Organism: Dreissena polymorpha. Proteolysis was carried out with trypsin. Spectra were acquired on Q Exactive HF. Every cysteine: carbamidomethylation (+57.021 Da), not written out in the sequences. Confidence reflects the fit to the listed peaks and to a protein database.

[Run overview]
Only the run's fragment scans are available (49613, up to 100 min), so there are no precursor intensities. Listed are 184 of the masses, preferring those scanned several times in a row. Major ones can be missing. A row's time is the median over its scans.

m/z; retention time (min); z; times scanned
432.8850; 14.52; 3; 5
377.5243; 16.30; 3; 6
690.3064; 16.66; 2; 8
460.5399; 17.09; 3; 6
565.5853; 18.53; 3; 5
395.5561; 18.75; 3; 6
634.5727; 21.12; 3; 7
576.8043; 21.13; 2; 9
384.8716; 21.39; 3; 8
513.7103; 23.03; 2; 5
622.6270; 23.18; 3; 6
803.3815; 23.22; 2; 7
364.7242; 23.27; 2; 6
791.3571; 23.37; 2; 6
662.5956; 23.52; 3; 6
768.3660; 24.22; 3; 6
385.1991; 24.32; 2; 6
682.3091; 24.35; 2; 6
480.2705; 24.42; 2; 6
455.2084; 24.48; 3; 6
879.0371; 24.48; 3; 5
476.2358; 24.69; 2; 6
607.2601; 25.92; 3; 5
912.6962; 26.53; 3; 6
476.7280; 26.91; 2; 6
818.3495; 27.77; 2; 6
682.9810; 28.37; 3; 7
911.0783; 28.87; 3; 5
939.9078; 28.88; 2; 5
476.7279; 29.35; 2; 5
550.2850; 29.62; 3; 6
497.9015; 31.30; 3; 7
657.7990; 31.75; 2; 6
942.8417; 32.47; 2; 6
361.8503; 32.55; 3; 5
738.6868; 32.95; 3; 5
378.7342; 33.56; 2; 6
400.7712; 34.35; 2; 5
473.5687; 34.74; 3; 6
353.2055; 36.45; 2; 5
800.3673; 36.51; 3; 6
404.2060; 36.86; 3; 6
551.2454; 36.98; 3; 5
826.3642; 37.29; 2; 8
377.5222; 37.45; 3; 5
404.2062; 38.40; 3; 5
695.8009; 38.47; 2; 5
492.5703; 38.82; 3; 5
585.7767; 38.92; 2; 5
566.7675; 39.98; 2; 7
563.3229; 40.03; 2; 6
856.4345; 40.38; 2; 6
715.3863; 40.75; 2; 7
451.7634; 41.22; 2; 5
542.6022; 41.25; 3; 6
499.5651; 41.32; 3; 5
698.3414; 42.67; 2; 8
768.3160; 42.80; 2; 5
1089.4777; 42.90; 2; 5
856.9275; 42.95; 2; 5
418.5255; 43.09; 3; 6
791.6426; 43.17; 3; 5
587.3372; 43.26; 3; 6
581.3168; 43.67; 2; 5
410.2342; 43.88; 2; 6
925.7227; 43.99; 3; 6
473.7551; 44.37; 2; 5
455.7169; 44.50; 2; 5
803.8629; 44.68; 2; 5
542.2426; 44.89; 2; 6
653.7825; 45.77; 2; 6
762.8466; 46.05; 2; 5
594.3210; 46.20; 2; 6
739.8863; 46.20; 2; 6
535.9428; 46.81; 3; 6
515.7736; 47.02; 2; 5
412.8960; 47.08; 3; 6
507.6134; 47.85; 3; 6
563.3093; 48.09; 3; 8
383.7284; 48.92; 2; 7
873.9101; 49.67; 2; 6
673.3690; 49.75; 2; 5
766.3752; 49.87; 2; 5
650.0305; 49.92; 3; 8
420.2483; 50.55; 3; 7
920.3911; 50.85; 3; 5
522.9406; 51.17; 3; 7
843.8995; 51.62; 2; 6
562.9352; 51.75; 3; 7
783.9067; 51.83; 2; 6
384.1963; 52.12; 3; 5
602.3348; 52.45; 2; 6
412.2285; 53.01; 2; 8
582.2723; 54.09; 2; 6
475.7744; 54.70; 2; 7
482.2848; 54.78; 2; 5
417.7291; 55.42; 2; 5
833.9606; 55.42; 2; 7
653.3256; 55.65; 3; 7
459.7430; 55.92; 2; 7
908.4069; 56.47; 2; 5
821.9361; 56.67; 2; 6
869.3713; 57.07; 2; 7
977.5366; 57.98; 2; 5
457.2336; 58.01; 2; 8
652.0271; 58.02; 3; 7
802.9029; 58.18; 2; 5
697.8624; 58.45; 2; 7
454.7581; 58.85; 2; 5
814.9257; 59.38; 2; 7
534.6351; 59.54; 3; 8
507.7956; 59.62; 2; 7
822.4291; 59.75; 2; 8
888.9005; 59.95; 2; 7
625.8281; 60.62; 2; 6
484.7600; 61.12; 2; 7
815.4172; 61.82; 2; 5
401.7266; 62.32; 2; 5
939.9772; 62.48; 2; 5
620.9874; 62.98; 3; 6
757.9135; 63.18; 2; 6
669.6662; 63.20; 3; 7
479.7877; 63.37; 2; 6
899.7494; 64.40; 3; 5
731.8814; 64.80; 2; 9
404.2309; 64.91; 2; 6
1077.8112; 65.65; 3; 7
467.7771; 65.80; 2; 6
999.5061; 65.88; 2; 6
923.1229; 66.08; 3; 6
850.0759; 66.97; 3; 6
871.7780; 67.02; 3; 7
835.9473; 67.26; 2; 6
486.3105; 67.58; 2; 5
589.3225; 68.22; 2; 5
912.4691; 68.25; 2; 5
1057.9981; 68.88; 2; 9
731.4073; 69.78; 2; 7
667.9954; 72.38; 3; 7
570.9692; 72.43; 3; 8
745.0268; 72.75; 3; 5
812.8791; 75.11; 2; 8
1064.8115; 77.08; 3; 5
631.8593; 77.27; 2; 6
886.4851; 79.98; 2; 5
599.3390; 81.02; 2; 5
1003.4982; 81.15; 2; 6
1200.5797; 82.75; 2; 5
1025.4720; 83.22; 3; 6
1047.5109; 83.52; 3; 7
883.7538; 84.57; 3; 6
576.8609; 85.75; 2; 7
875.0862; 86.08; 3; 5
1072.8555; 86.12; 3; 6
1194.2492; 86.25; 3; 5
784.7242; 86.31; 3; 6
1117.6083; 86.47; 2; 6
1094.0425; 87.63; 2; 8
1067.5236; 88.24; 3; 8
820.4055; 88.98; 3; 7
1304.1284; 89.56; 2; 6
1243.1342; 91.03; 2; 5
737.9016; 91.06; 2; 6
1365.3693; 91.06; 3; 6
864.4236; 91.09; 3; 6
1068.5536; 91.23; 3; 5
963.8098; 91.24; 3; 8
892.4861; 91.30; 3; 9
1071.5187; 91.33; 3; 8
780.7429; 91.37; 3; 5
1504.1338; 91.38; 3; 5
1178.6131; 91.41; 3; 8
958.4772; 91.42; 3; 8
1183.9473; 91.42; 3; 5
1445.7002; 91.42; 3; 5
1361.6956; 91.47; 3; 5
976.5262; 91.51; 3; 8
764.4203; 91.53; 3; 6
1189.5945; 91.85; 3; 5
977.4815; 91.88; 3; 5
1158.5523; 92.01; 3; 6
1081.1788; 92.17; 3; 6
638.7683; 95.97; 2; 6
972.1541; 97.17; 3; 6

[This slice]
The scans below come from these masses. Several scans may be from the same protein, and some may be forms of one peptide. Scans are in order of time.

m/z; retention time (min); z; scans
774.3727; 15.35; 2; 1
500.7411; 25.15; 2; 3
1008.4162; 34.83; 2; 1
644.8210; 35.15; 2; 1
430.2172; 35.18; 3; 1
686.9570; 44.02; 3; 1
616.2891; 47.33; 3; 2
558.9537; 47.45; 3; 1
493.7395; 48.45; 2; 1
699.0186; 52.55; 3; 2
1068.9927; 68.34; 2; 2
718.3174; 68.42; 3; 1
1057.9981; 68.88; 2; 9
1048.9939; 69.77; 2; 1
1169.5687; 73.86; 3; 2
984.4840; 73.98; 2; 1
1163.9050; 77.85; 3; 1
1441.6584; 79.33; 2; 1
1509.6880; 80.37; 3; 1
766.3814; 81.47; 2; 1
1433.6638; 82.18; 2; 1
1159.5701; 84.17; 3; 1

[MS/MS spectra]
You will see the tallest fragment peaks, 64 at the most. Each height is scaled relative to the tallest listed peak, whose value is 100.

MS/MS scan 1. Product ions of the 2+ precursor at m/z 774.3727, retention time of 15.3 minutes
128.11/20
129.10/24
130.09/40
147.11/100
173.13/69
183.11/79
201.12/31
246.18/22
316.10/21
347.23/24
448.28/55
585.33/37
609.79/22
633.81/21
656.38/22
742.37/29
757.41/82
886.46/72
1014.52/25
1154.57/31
Fragment ions:
147.11 → y1
246.18 → y2
347.23 → y3
448.28 → y4
585.33 → y5
656.38 → y6
757.41 → y7
886.46 → y8
1014.52 → y9
609.79 → y11(2+)
201.12 → b2
129.10 → y1-18
130.09 → y1-17
1154.57 → y11-64
183.11 → b2-18
173.13 → a2
742.37 → prec-64(2+)
Best candidate: VTEGM(ox)QQ(deam)TAHTTVK
P(correct): 0.95

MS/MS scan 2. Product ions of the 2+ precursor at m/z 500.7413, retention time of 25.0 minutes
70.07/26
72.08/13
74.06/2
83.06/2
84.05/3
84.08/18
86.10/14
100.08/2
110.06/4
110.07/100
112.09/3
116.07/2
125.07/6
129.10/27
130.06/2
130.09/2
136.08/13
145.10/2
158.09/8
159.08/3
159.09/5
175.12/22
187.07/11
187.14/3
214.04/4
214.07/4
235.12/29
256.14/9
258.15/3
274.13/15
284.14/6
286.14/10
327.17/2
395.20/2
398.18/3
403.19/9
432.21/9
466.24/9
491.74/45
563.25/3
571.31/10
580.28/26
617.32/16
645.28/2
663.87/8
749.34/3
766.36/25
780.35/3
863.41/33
Fragment ions:
175.12 → y1
395.20 → y3
466.24 → y4
580.28 → y5
766.36 → y6
863.41 → y7
432.21 → y7(2+)
235.12 → b2
158.09 → y1-17
563.25 → y5-17
749.34 → y6-17
403.19 → b3-18
645.28 → b6-18
491.74 → prec-18(2+)
256.14 → int(PW-28)
284.14 → int(PW)
398.18 → int(PWN)
70.07 → imm(P)
110.07 → imm(H)
112.09 → imm(R-17)
136.08 → imm(Y)
159.09 → imm(W)
Best candidate: HPWNAGYR
P(correct): 0.99

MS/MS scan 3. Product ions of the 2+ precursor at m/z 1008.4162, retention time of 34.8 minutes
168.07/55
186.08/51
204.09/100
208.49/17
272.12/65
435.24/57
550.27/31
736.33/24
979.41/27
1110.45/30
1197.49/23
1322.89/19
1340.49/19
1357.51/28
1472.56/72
Fragment ions:
435.24 → y3
550.27 → y4
736.33 → y6
979.41 → y8
1110.45 → y9
1197.49 → y10
1357.51 → y11
272.12 → b3
1340.49 → y11-17
Best candidate: VGDASLDCSMNEADDCKK selected as M+1
P(correct): 0.99

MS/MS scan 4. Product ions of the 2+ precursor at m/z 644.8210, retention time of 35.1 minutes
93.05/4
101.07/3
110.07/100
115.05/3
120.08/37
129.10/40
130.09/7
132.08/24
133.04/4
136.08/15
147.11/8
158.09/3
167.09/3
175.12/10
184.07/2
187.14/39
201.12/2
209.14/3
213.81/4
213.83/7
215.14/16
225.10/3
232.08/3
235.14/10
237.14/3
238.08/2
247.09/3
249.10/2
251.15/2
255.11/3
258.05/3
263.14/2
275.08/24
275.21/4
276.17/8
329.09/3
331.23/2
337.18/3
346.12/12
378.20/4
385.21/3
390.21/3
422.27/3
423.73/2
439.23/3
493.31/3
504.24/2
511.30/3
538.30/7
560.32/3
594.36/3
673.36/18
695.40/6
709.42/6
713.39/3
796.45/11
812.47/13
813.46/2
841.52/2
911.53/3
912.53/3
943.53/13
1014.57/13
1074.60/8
Fragment ions:
147.11 → y1
275.21 → y2
422.27 → y3
493.31 → y4
594.36 → y5
695.40 → y6
796.45 → y7
943.53 → y8
1014.57 → y9
275.08 → b2
346.12 → b3
129.10 → y1-18
130.09 → y1-17
258.05 → b2-17
329.09 → b3-17
247.09 → a2
120.08 → imm(F)
133.04 → imm(C(cam))
Best candidate: NCAFTTTAFKK
P(correct): 0.99

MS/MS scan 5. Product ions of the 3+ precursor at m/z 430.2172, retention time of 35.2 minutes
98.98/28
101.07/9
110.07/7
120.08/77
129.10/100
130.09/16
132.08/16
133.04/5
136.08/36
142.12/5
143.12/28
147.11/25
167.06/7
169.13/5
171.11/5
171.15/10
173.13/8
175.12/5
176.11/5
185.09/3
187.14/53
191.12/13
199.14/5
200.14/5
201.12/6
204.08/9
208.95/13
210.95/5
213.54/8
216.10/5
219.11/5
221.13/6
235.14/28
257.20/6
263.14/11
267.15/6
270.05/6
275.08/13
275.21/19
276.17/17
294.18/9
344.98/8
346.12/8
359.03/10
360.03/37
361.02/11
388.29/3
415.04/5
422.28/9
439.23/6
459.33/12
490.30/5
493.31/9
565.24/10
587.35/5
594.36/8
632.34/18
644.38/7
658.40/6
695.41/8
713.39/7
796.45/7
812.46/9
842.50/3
The same neutral mass as scan 4, at another charge and at about the same time. Recurring here: that scan's b3, y1, y2, y3, y4, y5, y6 and y7.
Fragment ions:
147.11 → y1
275.21 → y2
422.28 → y3
493.31 → y4
594.36 → y5
695.41 → y6
796.45 → y7
275.08 → b2
346.12 → b3
129.10 → y1-18
130.09 → y1-17
257.20 → y2-18
120.08 → imm(F)
133.04 → imm(C(cam))
Best candidate: NCAFTTTAFKK
P(correct): 0.99

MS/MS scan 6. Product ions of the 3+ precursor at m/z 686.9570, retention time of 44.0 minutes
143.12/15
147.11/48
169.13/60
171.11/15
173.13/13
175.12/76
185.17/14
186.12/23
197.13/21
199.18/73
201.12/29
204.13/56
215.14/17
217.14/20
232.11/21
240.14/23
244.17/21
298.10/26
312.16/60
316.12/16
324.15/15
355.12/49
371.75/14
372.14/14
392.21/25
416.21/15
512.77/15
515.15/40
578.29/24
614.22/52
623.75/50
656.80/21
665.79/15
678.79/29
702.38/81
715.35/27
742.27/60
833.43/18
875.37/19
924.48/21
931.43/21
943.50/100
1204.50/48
Fragment ions:
147.11 → y1
204.13 → y2
392.21 → y4
578.29 → y5
715.35 → y6
875.37 → y7
1204.50 → y10
355.12 → b3
515.15 → b4
614.22 → b5
742.27 → b6
186.12 → y2-18
Best candidate: CGHCVQIDDVCHWSTGK
P(correct): 0.99

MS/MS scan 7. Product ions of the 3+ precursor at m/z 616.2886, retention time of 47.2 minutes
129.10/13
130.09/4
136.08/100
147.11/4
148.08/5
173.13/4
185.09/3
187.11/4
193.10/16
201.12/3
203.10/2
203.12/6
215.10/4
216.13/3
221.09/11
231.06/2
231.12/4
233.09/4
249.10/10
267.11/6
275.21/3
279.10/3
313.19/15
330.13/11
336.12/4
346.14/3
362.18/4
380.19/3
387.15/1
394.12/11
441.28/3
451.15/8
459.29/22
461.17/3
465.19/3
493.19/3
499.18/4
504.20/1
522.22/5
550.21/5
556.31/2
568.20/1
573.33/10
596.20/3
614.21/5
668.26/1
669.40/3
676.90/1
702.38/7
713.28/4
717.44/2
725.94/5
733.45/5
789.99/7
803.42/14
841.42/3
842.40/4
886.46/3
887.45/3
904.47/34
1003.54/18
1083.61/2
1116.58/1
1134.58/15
Fragment ions:
147.11 → y1
275.21 → y2
459.29 → y4
573.33 → y5
702.38 → y6
803.42 → y7
904.47 → y8
1003.54 → y9
1134.58 → y10
842.40 → y15(2+)
221.09 → b2
499.18 → b4
614.21 → b5
713.28 → b6
129.10 → y1-18
130.09 → y1-17
441.28 → y4-18
556.31 → y5-17
886.46 → y8-18
887.45 → y8-17
1116.58 → y10-18
596.20 → b5-18
193.10 → a2
173.13 → int(VT-28)
185.09 → int(PS)
187.11 → int(DV-28)
201.12 → int(VT)
203.10 → int(TT)
203.12 → int(VM-28)
215.10 → int(DV)
216.13 → int(SK)
231.06 → int(DD)
231.12 → int(VM)
279.10 → int(YD)
313.19 → int(PSK)
330.13 → int(DDV)
336.12 → int(GYD)
346.14 → int(DVM)
394.12 → int(YDD)
451.15 → int(GYDD)
461.17 → int(DDVM)
493.19 → int(YDDV)
136.08 → imm(Y)
Best candidate: YGYDDVMVTTENPSKK
P(correct): 0.99

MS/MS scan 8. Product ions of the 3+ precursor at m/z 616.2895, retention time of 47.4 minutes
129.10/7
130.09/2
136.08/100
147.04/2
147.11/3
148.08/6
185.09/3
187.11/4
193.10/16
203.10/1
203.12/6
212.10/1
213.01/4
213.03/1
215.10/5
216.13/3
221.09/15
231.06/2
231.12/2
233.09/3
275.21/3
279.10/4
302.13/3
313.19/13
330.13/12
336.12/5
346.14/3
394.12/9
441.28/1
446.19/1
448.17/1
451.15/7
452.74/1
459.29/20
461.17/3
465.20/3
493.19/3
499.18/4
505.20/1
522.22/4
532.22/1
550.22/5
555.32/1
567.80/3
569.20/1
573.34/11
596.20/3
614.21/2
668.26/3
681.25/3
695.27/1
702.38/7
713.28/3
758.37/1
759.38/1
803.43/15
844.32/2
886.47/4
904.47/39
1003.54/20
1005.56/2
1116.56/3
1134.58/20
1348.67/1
Same precursor as scan 7 and at about the same time. Shared peaks include that scan's y2, y4, y5, y6, y7, y8, y9 and y10.
Fragment ions:
147.11 → y1
275.21 → y2
459.29 → y4
573.34 → y5
702.38 → y6
803.43 → y7
904.47 → y8
452.74 → y8(2+)
1003.54 → y9
1134.58 → y10
567.80 → y10(2+)
1348.67 → y12
221.09 → b2
499.18 → b4
614.21 → b5
713.28 → b6
844.32 → b7
129.10 → y1-18
130.09 → y1-17
441.28 → y4-18
555.32 → y5-18
886.47 → y8-18
1116.56 → y10-18
596.20 → b5-18
695.27 → b6-18
193.10 → a2
185.09 → int(PS)
187.11 → int(DV-28)
203.10 → int(TT)
203.12 → int(VM-28)
212.10 → int(NP)
215.10 → int(DV)
216.13 → int(SK)
231.06 → int(DD)
231.12 → int(VM)
279.10 → int(YD)
313.19 → int(PSK)
330.13 → int(DDV)
336.12 → int(GYD)
346.14 → int(DVM)
394.12 → int(YDD)
446.19 → int(TTEN)
451.15 → int(GYDD)
461.17 → int(DDVM)
493.19 → int(YDDV)
136.08 → imm(Y)
Best candidate: YGYDDVMVTTENPSKK
P(correct): 0.99

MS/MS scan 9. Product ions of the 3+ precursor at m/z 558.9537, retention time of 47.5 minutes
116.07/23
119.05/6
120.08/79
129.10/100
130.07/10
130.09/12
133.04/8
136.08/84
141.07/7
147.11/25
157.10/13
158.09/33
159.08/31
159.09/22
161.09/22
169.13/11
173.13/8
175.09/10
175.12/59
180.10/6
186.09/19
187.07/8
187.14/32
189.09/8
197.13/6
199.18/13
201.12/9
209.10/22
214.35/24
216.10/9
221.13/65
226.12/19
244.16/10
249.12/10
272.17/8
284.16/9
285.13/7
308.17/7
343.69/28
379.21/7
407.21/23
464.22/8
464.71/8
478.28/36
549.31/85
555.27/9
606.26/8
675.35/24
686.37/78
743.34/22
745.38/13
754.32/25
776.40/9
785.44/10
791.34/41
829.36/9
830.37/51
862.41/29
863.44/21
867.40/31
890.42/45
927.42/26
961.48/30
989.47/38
Fragment ions:
175.12 → y1
379.21 → y3
478.28 → y4
549.31 → y5
686.37 → y6
343.69 → y6(2+)
785.44 → y7
745.38 → y13(2+)
186.09 → b2
791.34 → b7
989.47 → b9
158.09 → a2
961.48 → a9
209.10 → int(HA)
308.17 → int(VHA)
120.08 → imm(F)
136.08 → imm(Y)
Best candidate: NAGYRDNVVHAVFGR
P(correct): 0.99

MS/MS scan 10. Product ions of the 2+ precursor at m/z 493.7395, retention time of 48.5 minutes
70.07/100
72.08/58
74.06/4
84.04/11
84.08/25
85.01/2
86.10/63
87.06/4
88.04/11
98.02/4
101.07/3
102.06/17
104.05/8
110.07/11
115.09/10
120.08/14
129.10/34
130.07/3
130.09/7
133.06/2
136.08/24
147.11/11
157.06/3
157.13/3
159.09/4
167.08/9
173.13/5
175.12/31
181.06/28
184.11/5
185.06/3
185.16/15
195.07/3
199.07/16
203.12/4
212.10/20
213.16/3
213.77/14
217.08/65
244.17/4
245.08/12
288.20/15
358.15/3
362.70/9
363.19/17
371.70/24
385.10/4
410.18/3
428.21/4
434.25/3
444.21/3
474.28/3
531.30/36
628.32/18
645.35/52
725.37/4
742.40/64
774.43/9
Fragment ions:
175.12 → y1
288.20 → y2
474.28 → y3
531.30 → y4
645.35 → y5
742.40 → y6
371.70 → y6(2+)
245.08 → b2
628.32 → y5-17
725.37 → y6-17
363.19 → y6-17(2+)
88.04 → a1
217.08 → a2
184.11 → int(PN-28)
212.10 → int(PN)
358.15 → int(NGW)
70.07 → imm(P)
84.04 → imm(E-18)
86.10 → imm(L/I)
87.06 → imm(N)
102.06 → imm(E)
159.09 → imm(W)
Best candidate: DEPNGWIR
P(correct): 0.99

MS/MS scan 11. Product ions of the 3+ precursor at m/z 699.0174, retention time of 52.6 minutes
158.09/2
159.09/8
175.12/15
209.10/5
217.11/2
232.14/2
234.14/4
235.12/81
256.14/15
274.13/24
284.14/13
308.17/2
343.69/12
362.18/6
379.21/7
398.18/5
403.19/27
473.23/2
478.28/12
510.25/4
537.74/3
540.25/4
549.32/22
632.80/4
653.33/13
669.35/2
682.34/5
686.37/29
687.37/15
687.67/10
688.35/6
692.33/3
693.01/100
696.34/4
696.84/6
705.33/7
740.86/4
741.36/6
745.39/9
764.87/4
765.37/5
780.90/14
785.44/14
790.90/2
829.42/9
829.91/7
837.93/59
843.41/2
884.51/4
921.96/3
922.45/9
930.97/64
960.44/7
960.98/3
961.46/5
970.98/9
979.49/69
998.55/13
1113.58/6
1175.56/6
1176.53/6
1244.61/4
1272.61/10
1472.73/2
Against scan 9, this peptide measures about 420.19 Da heavier. Recurring here: that scan's y1, y3, y4, y5, y6, y6(2+), y7 and y13(2+).
Fragment ions:
175.12 → y1
232.14 → y2
379.21 → y3
478.28 → y4
549.32 → y5
686.37 → y6
343.69 → y6(2+)
785.44 → y7
884.51 → y8
998.55 → y9
1113.58 → y10
745.39 → y13(2+)
780.90 → y14(2+)
837.93 → y15(2+)
930.97 → y16(2+)
979.49 → y17(2+)
653.33 → y17(3+)
235.12 → b2
705.33 → b12(2+)
960.98 → b17(2+)
158.09 → y1-17
362.18 → y3-17
669.35 → y6-17
1472.73 → y13-17
829.42 → y15-17(2+)
921.96 → y16-18(2+)
922.45 → y16-17(2+)
970.98 → y17-17(2+)
217.11 → b2-18
403.19 → b3-18
540.25 → b9-18(2+)
696.34 → b12-18(2+)
764.87 → b13-18(2+)
693.01 → prec-18(3+)
209.10 → int(HA)
256.14 → int(PW-28)
284.14 → int(PW)
308.17 → int(VHA)
398.18 → int(PWN)
159.09 → imm(W)
696.84 → b12-18(2+) isotope
765.37 → b13-18(2+) isotope
Best candidate: HPWNAGYRDNVVHAVFGR
P(correct): 0.99

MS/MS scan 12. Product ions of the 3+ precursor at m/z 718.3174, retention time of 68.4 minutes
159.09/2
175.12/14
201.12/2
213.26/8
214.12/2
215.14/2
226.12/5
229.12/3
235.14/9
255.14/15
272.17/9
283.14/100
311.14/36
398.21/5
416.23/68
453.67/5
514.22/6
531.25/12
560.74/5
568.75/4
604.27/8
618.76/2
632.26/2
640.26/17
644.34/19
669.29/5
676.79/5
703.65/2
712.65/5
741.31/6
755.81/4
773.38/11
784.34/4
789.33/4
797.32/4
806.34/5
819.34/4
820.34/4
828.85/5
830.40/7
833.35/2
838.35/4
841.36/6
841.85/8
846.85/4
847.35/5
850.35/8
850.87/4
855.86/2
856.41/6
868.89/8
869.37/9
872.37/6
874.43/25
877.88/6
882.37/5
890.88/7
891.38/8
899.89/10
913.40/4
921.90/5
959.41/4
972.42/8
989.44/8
Fragment ions:
175.12 → y1
272.17 → y2
416.23 → y4
531.25 → y5
644.34 → y6
773.38 → y7
874.43 → y8
872.37 → y16(2+)
921.90 → y17(2+)
669.29 → y18(3+)
311.14 → b2
255.14 → y2-17
398.21 → y4-18
514.22 → y5-17
972.42 → y9-17
806.34 → y15-18(2+)
283.14 → a2
712.65 → prec-17(3+)
201.12 → int(LD-28)
214.12 → int(VN)
215.14 → int(TL)
229.12 → int(LD)
Best candidate: FYVNSEATLTDTELDGSPR plus a calcium ion in place of two protons (+37.947 Da), site not determined
P(correct): 0.90

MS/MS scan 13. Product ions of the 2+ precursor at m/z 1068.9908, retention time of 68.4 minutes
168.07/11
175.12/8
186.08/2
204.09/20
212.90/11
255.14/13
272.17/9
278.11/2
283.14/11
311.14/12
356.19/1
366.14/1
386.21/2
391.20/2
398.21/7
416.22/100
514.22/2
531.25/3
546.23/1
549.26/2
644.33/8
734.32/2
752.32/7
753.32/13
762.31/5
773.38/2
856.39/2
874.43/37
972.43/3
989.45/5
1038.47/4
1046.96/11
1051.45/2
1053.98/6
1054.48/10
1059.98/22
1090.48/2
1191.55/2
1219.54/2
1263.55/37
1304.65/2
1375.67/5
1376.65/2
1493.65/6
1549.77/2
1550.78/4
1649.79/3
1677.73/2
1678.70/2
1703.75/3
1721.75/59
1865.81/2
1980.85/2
Compared with scan 12, the neutral mass is about 15.96 Da lighter. Shared peaks include that scan's b2, y1, y2, y4, y5, y6, y7 and y8.
Fragment ions:
175.12 → y1
272.17 → y2
416.22 → y4
531.25 → y5
644.33 → y6
773.38 → y7
874.43 → y8
989.45 → y9
1375.67 → y13
311.14 → b2
762.31 → b6
1263.55 → b11
1493.65 → b13
1721.75 → b15
1865.81 → b17
255.14 → y2-17
398.21 → y4-18
514.22 → y5-17
972.43 → y9-17
1703.75 → b15-18
283.14 → a2
1059.98 → prec-18(2+)
Best candidate: FYVNSEATLTDTELDGSPR + a sodium ion in place of a proton (+21.982 Da) (site open)
P(correct): 0.90

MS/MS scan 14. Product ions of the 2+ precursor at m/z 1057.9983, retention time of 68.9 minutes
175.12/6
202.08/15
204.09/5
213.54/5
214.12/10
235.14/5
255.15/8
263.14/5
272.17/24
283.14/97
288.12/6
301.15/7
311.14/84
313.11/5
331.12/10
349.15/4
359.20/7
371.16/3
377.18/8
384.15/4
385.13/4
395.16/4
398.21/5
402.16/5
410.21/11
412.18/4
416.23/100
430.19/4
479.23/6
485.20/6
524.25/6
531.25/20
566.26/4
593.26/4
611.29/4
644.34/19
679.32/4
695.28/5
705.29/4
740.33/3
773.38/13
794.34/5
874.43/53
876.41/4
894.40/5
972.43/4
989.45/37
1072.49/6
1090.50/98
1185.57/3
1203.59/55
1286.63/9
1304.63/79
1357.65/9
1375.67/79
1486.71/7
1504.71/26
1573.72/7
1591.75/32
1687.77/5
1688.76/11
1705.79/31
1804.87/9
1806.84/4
Against scan 13, the neutral mass is about 21.99 Da lighter. Recurring here: scan 13's y2, y4, y5, y6, y7, y8, y9 and y13. Shifted by that mass: scan 13's b6 to 740.33.
Fragment ions:
175.12 → y1
272.17 → y2
359.20 → y3
416.23 → y4
531.25 → y5
644.34 → y6
773.38 → y7
874.43 → y8
989.45 → y9
1090.50 → y10
1203.59 → y11
1304.63 → y12
1375.67 → y13
1504.71 → y14
1591.75 → y15
1705.79 → y16
311.14 → b2
410.21 → b3
524.25 → b4
611.29 → b5
740.33 → b6
255.15 → y2-17
398.21 → y4-18
972.43 → y9-17
1072.49 → y10-18
1185.57 → y11-18
1286.63 → y12-18
1357.65 → y13-18
1486.71 → y14-18
1573.72 → y15-18
1687.77 → y16-18
1688.76 → y16-17
794.34 → b7-17
894.40 → b8-18
283.14 → a2
202.08 → int(NS)
214.12 → int(VN)
235.14 → int(YV-28)
263.14 → int(YV)
288.12 → int(SEA)
301.15 → int(VNS)
313.11 → int(NSE-18)
331.12 → int(NSE)
377.18 → int(YVN)
402.16 → int(NSEA)
430.19 → int(VNSE)
Best candidate: FYVNSEATLTDTELDGSPR
P(correct): 0.99

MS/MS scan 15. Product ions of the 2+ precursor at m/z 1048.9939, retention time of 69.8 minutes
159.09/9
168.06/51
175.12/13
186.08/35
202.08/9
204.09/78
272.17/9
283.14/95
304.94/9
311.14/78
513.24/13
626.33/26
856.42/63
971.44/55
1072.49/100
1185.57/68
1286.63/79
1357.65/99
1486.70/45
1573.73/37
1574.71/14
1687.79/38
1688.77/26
Compared with scan 14, the neutral mass is about 18.01 Da lighter. The peaks in common include that scan's b2, y1 and y2. Moved by the same mass: that scan's y5 to 513.24, y6 to 626.33, y8 to 856.42, y9 to 971.44, y10 to 1072.49.
Fragment ions:
175.12 → y1
272.17 → y2
513.24 → y5
626.33 → y6
856.42 → y8
971.44 → y9
1072.49 → y10
1185.57 → y11
1286.63 → y12
1357.65 → y13
1486.70 → y14
1573.73 → y15
1687.79 → y16
311.14 → b2
283.14 → a2
202.08 → int(NS)
Best candidate: FYVNSEATLTDTELD(-h2o)GSPR
P(correct): 0.65
Other contenders: FYVNSEATLTDTELDGS(-h2o)PR (prob. 0.25)

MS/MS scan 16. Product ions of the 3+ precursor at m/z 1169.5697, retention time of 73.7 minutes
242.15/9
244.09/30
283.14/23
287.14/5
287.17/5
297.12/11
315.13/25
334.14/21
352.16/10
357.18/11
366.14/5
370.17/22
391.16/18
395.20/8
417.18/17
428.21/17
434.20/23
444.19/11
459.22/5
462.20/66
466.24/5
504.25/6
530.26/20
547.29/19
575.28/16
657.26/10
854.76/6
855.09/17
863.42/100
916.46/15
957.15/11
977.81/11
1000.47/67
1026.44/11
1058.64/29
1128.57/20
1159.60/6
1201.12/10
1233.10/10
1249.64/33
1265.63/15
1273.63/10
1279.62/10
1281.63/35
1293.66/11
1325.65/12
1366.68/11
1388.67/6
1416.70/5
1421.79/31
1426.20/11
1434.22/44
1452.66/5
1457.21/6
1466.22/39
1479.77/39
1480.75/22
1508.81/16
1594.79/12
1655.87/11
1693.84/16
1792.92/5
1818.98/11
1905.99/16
Fragment ions:
466.24 → y4
863.42 → y7
1000.47 → y8
1128.57 → y9
1265.63 → y10
1366.68 → y11
1479.77 → y12
1594.79 → y13
1693.84 → y14
1792.92 → y15
1905.99 → y16
1233.10 → y21(2+)
1281.63 → y22(2+)
1466.22 → y26(2+)
334.14 → b3
391.16 → b4
462.20 → b5
575.28 → b6
1434.22 → y26-64(2+)
1457.21 → y26-18(2+)
444.19 → b5-18
434.20 → a5
547.29 → a6
242.15 → int(GAI)
244.09 → int(ADG)
283.14 → int(PGQ)
315.13 → int(ADGA)
357.18 → int(DGAI)
370.17 → int(PGQS)
395.20 → int(PPEA)
657.26 → int(PPEAM(ox)D)
Best candidate: FADGAIPGQSPPEAM(ox)DIVVDLTHKHPWNAGYR selected as M+1
P(correct): 0.95

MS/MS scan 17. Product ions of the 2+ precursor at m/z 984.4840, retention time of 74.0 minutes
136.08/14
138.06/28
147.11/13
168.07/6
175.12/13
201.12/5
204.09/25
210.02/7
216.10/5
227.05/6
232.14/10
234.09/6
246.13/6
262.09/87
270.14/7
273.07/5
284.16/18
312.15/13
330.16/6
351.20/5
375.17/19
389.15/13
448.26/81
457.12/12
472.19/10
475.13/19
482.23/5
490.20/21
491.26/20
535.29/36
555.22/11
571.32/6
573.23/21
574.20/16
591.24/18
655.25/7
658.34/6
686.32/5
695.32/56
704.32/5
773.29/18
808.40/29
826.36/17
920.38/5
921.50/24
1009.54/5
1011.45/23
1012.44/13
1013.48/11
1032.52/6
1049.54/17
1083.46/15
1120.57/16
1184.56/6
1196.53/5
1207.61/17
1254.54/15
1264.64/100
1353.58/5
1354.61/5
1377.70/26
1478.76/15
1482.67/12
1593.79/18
Fragment ions:
147.11 → y1
351.20 → y3
448.26 → y4
535.29 → y5
695.32 → y6
808.40 → y7
921.50 → y8
1049.54 → y9
1120.57 → y10
1207.61 → y11
1264.64 → y12
1377.70 → y13
1478.76 → y14
1593.79 → y15
262.09 → b2
375.17 → b3
490.20 → b4
591.24 → b5
704.32 → b6
1032.52 → y9-17
472.19 → b4-18
573.23 → b5-18
686.32 → b6-18
234.09 → a2
216.10 → int(GSA)
312.15 → int(IDT-18)
330.16 → int(IDT)
389.15 → int(CID)
Best candidate: TCIDTIGSAQLICSPGFK
P(correct): 0.99

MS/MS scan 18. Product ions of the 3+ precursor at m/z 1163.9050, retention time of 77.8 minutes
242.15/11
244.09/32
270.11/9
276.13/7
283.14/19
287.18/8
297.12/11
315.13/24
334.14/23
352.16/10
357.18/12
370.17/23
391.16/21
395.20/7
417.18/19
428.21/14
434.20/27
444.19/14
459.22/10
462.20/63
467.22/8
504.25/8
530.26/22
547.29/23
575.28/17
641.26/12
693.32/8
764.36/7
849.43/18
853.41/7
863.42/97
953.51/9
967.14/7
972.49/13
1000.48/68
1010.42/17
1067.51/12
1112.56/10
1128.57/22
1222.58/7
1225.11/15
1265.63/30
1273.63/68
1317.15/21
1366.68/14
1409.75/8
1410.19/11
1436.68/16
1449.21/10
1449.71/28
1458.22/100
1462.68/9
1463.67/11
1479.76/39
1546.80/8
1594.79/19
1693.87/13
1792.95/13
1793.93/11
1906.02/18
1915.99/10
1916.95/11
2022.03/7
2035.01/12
Fragment ions:
395.20 → y3
863.42 → y7
1000.48 → y8
1128.57 → y9
1265.63 → y10
1366.68 → y11
1479.76 → y12
1594.79 → y13
1693.87 → y14
1906.02 → y16
953.51 → y16(2+)
1225.11 → y21(2+)
1273.63 → y22(2+)
1317.15 → y23(2+)
1458.22 → y26(2+)
334.14 → b3
391.16 → b4
462.20 → b5
575.28 → b6
1449.21 → y26-18(2+)
1449.71 → y26-17(2+)
444.19 → b5-18
434.20 → a5
547.29 → a6
242.15 → int(GAI)
244.09 → int(ADG)
283.14 → int(PGQ)
315.13 → int(ADGA)
357.18 → int(DGAI)
370.17 → int(PGQS)
459.22 → int(MDIV)
467.22 → int(DLTH)
641.26 → int(PPEAMD)
Best candidate: FADGAIPGQSPPEAMDIVVDLTHKHPWNAGYR
P(correct): 0.99

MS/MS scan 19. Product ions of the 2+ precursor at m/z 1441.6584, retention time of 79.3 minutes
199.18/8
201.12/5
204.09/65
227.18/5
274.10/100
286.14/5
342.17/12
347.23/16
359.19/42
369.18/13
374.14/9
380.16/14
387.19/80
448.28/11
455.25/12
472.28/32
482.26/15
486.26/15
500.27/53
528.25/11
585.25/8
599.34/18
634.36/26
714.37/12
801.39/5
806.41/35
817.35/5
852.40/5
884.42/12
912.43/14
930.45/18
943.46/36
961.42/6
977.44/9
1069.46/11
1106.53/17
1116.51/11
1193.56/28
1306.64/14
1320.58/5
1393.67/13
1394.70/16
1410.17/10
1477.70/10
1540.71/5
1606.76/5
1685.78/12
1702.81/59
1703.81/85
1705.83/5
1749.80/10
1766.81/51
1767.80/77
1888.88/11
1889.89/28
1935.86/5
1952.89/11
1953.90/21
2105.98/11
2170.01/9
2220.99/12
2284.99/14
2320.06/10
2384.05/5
Fragment ions:
347.23 → y3
448.28 → y4
634.36 → y5
806.41 → y7
943.46 → y8
1106.53 → y9
1193.56 → y10
1306.64 → y11
1393.67 → y12
1540.71 → y13
1766.81 → y15
1952.89 → y16
274.10 → b3
387.19 → b4
500.27 → b5
599.34 → b6
714.37 → b7
930.45 → b9
1116.51 → b10
1702.81 → y15-64
1888.88 → y16-64
1935.86 → y16-17
369.18 → b4-18
482.26 → b5-18
912.43 → b9-18
359.19 → a4
472.28 → a5
199.18 → int(LI-28)
201.12 → int(SL)
227.18 → int(LI)
286.14 → int(GDL)
374.14 → int(PEM(ox))
1703.81 → y15-64 isotope
1953.90 → y16 isotope
Best candidate: TGDLIVDSEWPEM(ox)SLSYHGDWTSLK
P(correct): 0.99

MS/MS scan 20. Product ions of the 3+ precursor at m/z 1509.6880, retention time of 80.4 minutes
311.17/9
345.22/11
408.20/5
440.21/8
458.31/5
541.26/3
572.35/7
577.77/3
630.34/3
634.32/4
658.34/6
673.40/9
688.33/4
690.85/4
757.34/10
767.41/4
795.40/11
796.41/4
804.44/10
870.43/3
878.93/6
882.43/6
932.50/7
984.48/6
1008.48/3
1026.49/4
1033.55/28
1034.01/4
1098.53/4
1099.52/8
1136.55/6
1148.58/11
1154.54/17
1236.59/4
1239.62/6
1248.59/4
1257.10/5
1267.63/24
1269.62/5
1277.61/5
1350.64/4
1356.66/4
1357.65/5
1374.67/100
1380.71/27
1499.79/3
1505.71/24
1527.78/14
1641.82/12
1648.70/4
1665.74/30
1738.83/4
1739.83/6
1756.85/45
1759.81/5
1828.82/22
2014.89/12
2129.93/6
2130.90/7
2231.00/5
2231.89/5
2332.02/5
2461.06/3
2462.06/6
Fragment ions:
345.22 → y3
458.31 → y4
572.35 → y5
673.40 → y6
804.44 → y7
932.50 → y8
1033.55 → y9
1148.58 → y10
1277.61 → y11
1374.67 → y12
1505.71 → y13
1665.74 → y14
1828.82 → y15
2014.89 → y16
2129.93 → y17
2332.02 → y19
2461.06 → y20
408.20 → b3
658.34 → b5
795.40 → b6
882.43 → b7
1026.49 → b9
1154.54 → b10
577.77 → b10(2+)
1267.63 → b11
634.32 → b11(2+)
1380.71 → b12
690.85 → b12(2+)
1527.78 → b13
1641.82 → b14
1756.85 → b15
878.93 → b15(2+)
984.48 → b17(2+)
1034.01 → b18(2+)
1098.53 → b19(2+)
1257.10 → b22(2+)
1356.66 → y12-18
1357.65 → y12-17
1648.70 → y14-17
1008.48 → b9-18
1136.55 → b10-18
1738.83 → b15-18
1739.83 → b15-17
1248.59 → b22-17(2+)
630.34 → a5
1499.79 → a13
311.17 → int(PNV)
440.21 → int(PNVE)
541.26 → int(PNVET)
2462.06 → y20 isotope
Best candidate: MYLLHHSGSQILFNDPNVETTDWYCMPEDTQMTNIIGR
P(correct): 0.99

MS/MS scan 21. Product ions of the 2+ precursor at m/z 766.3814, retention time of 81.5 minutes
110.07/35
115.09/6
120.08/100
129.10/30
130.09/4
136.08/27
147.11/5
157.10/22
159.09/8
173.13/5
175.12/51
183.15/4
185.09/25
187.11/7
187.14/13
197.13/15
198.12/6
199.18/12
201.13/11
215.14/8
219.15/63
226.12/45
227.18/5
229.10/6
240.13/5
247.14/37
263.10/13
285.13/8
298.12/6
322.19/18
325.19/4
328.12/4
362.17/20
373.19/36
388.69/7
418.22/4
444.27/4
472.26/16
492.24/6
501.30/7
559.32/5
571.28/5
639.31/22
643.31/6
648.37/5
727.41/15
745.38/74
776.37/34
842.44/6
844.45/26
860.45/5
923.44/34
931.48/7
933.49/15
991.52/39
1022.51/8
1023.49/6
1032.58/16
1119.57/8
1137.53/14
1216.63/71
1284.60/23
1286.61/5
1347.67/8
Fragment ions:
175.12 → y1
418.22 → y3
745.38 → y6
373.19 → y6(2+)
844.45 → y7
991.52 → y8
1119.57 → y9
1216.63 → y10
1347.67 → y11
185.09 → b2
298.12 → b3-18
157.10 → a2
197.13 → int(VP)
198.12 → int(PQ-28)
219.15 → int(FV-28)
226.12 → int(PQ)
229.10 → int(PM)
247.14 → int(FV)
472.26 → int(PQFV)
120.08 → imm(F)
159.09 → imm(W)
Best candidate: SPMPQFVPMVWGR
P(correct): 0.99

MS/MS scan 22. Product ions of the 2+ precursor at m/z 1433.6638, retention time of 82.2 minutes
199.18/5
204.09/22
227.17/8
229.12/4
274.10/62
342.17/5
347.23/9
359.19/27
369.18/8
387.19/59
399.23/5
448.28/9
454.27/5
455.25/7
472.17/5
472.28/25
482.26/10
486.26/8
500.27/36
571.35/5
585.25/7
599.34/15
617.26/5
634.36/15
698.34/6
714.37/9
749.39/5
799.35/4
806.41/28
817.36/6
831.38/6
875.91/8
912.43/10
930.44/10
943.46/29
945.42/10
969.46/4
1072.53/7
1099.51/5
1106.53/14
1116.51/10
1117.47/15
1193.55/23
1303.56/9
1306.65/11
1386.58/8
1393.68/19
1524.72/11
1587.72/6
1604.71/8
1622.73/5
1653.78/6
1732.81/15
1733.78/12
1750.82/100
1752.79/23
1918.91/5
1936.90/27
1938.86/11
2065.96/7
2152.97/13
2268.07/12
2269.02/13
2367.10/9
Against scan 19, the neutral mass is about 15.99 Da lighter. Shared peaks include that scan's y4, y5, y7, y8, y9, y10, y11 and y12. Moved by the same mass: scan 19's y13 to 1524.72, y15 to 1750.82, y16 to 1936.90.
Fragment ions:
347.23 → y3
448.28 → y4
634.36 → y5
749.39 → y6
806.41 → y7
943.46 → y8
1106.53 → y9
1193.55 → y10
1306.65 → y11
1393.68 → y12
1524.72 → y13
1653.78 → y14
1750.82 → y15
875.91 → y15(2+)
1936.90 → y16
2065.96 → y17
2152.97 → y18
2367.10 → y20
274.10 → b3
387.19 → b4
500.27 → b5
599.34 → b6
714.37 → b7
930.44 → b9
1116.51 → b10
1732.81 → y15-18
1733.78 → y15-17
1918.91 → y16-18
369.18 → b4-18
482.26 → b5-18
912.43 → b9-18
359.19 → a4
472.28 → a5
571.35 → a6
199.18 → int(LI-28)
227.17 → int(LI)
229.12 → int(DL)
399.23 → int(GDLI)
Best candidate: TGDLIVDSEWPEMSLSYHGDWTSLK
P(correct): 0.99

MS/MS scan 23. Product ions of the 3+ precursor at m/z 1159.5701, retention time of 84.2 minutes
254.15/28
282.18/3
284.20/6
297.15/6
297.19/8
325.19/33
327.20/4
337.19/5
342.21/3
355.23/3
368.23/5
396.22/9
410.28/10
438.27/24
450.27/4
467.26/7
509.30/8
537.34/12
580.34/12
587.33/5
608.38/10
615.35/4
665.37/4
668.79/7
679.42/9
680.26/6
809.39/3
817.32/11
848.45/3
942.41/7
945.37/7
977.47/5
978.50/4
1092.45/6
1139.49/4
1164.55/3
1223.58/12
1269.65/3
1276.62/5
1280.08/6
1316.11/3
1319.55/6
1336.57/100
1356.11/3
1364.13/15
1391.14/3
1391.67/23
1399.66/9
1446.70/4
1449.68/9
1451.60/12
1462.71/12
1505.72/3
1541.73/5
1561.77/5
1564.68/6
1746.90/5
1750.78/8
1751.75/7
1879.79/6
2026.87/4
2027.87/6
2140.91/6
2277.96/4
Fragment ions:
680.26 → y5
817.32 → y6
945.37 → y7
1092.45 → y8
1336.57 → y10
668.79 → y10(2+)
1451.60 → y11
1564.68 → y12
1750.78 → y13
1879.79 → y14
2026.87 → y15
2140.91 → y16
2277.96 → y17
1139.49 → y17(2+)
1280.08 → y20(2+)
1364.13 → y22(2+)
1399.66 → y23(2+)
1505.72 → y25(2+)
297.15 → b4
396.22 → b5
467.26 → b6
580.34 → b7
679.42 → b8
1319.55 → y10-17
1391.14 → y23-17(2+)
368.23 → a5
254.15 → int(PGV)
282.18 → int(PAL)
284.20 → int(VAL)
325.19 → int(APGV)
337.19 → int(APAP)
355.23 → int(ALVA)
438.27 → int(PGVAL)
450.27 → int(PAPAL)
537.34 → int(PGVALV)
587.33 → int(PAPALH)
2027.87 → y15 isotope
Best candidate: AAPGVALVAPAPALHNFEWLDPFFQHCQGCR
P(correct): 0.99

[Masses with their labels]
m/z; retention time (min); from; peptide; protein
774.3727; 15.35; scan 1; VTEGM(ox)QQ(deam)TAHTTVK; Vitellogenin domain-containing protein (A0A9D4BFA6)
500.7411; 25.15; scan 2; HPWNAGYR; Vitellogenin domain-containing protein (A0A9D4BFA6)
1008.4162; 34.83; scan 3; VGDASLDCSMNEADDCKK selected as M+1; Uncharacterized protein (A0A9D4R041)
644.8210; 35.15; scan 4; NCAFTTTAFKK; Uncharacterized protein (A0A9D4R041)
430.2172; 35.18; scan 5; NCAFTTTAFKK; Uncharacterized protein (A0A9D4R041)
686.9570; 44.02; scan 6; CGHCVQIDDVCHWSTGK; Uncharacterized protein (A0A9D4R041)
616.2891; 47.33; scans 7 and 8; YGYDDVMVTTENPSKK; Vitellogenin domain-containing protein (A0A9D4BFA6)
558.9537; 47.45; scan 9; NAGYRDNVVHAVFGR; Vitellogenin domain-containing protein (A0A9D4BFA6)
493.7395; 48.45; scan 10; DEPNGWIR; Asl1-like glycosyl hydrolase catalytic domain-containing protein (A0A9D4DA12)
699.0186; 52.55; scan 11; HPWNAGYRDNVVHAVFGR; Vitellogenin domain-containing protein (A0A9D4BFA6)
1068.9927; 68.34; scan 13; FYVNSEATLTDTELDGSPR with a sodium ion in place of a proton (+21.982 Da) (unlocalised); Vitellogenin domain-containing protein (A0A9D4BFA6)
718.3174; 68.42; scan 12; FYVNSEATLTDTELDGSPR + a calcium ion in place of two protons (+37.947 Da) (site open); Vitellogenin domain-containing protein (A0A9D4BFA6)
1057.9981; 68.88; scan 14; FYVNSEATLTDTELDGSPR; Vitellogenin domain-containing protein (A0A9D4BFA6)
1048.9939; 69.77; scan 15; FYVNSEATLTDTELD(-h2o)GSPR (site uncertain); Vitellogenin domain-containing protein (A0A9D4BFA6)
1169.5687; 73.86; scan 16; FADGAIPGQSPPEAM(ox)DIVVDLTHKHPWNAGYR selected as M+1; Vitellogenin domain-containing protein (A0A9D4BFA6)
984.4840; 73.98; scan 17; TCIDTIGSAQLICSPGFK; Uncharacterized protein (A0A9D4R041)
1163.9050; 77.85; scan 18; FADGAIPGQSPPEAMDIVVDLTHKHPWNAGYR; Vitellogenin domain-containing protein (A0A9D4BFA6)
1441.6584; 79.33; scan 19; TGDLIVDSEWPEM(ox)SLSYHGDWTSLK; Vitellogenin domain-containing protein (A0A9D4BFA6)
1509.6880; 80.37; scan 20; MYLLHHSGSQILFNDPNVETTDWYCMPEDTQMTNIIGR; Vitellogenin domain-containing protein (A0A9D4BFA6)
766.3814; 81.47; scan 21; SPMPQFVPMVWGR; Asl1-like glycosyl hydrolase catalytic domain-containing protein (A0A9D4DA12)
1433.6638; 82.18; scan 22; TGDLIVDSEWPEMSLSYHGDWTSLK; Vitellogenin domain-containing protein (A0A9D4BFA6)
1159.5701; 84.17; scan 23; AAPGVALVAPAPALHNFEWLDPFFQHCQGCR; Asl1-like glycosyl hydrolase catalytic domain-containing protein (A0A9D4DA12)

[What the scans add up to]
- Scans 1, 2, 7, 8, 9, 11, 12, 13, 14, 15, 16, 18, 19, 20 and 22: 9 peptides of Vitellogenin domain-containing protein (DPMN_192633, A0A9D4BFA6). These scans cover residues 963-978, 1005-1042, 1128-1152, 1264-1277, 1457-1498 and 1505-1523 of its 1555 residues.
- Scans 3, 4, 5, 6 and 17: 4 peptides of Uncharacterized protein (DPMN_091589, A0A9D4R041). These scans cover residues 198-215, 226-243, 284-294 and 470-486 of its 910 residues.
- Scans 10, 21 and 23: 3 peptides of Asl1-like glycosyl hydrolase catalytic domain-containing protein (DPMN_048443, A0A9D4DA12). These scans cover residues 64-76, 120-150 and 227-234 of its 257 residues.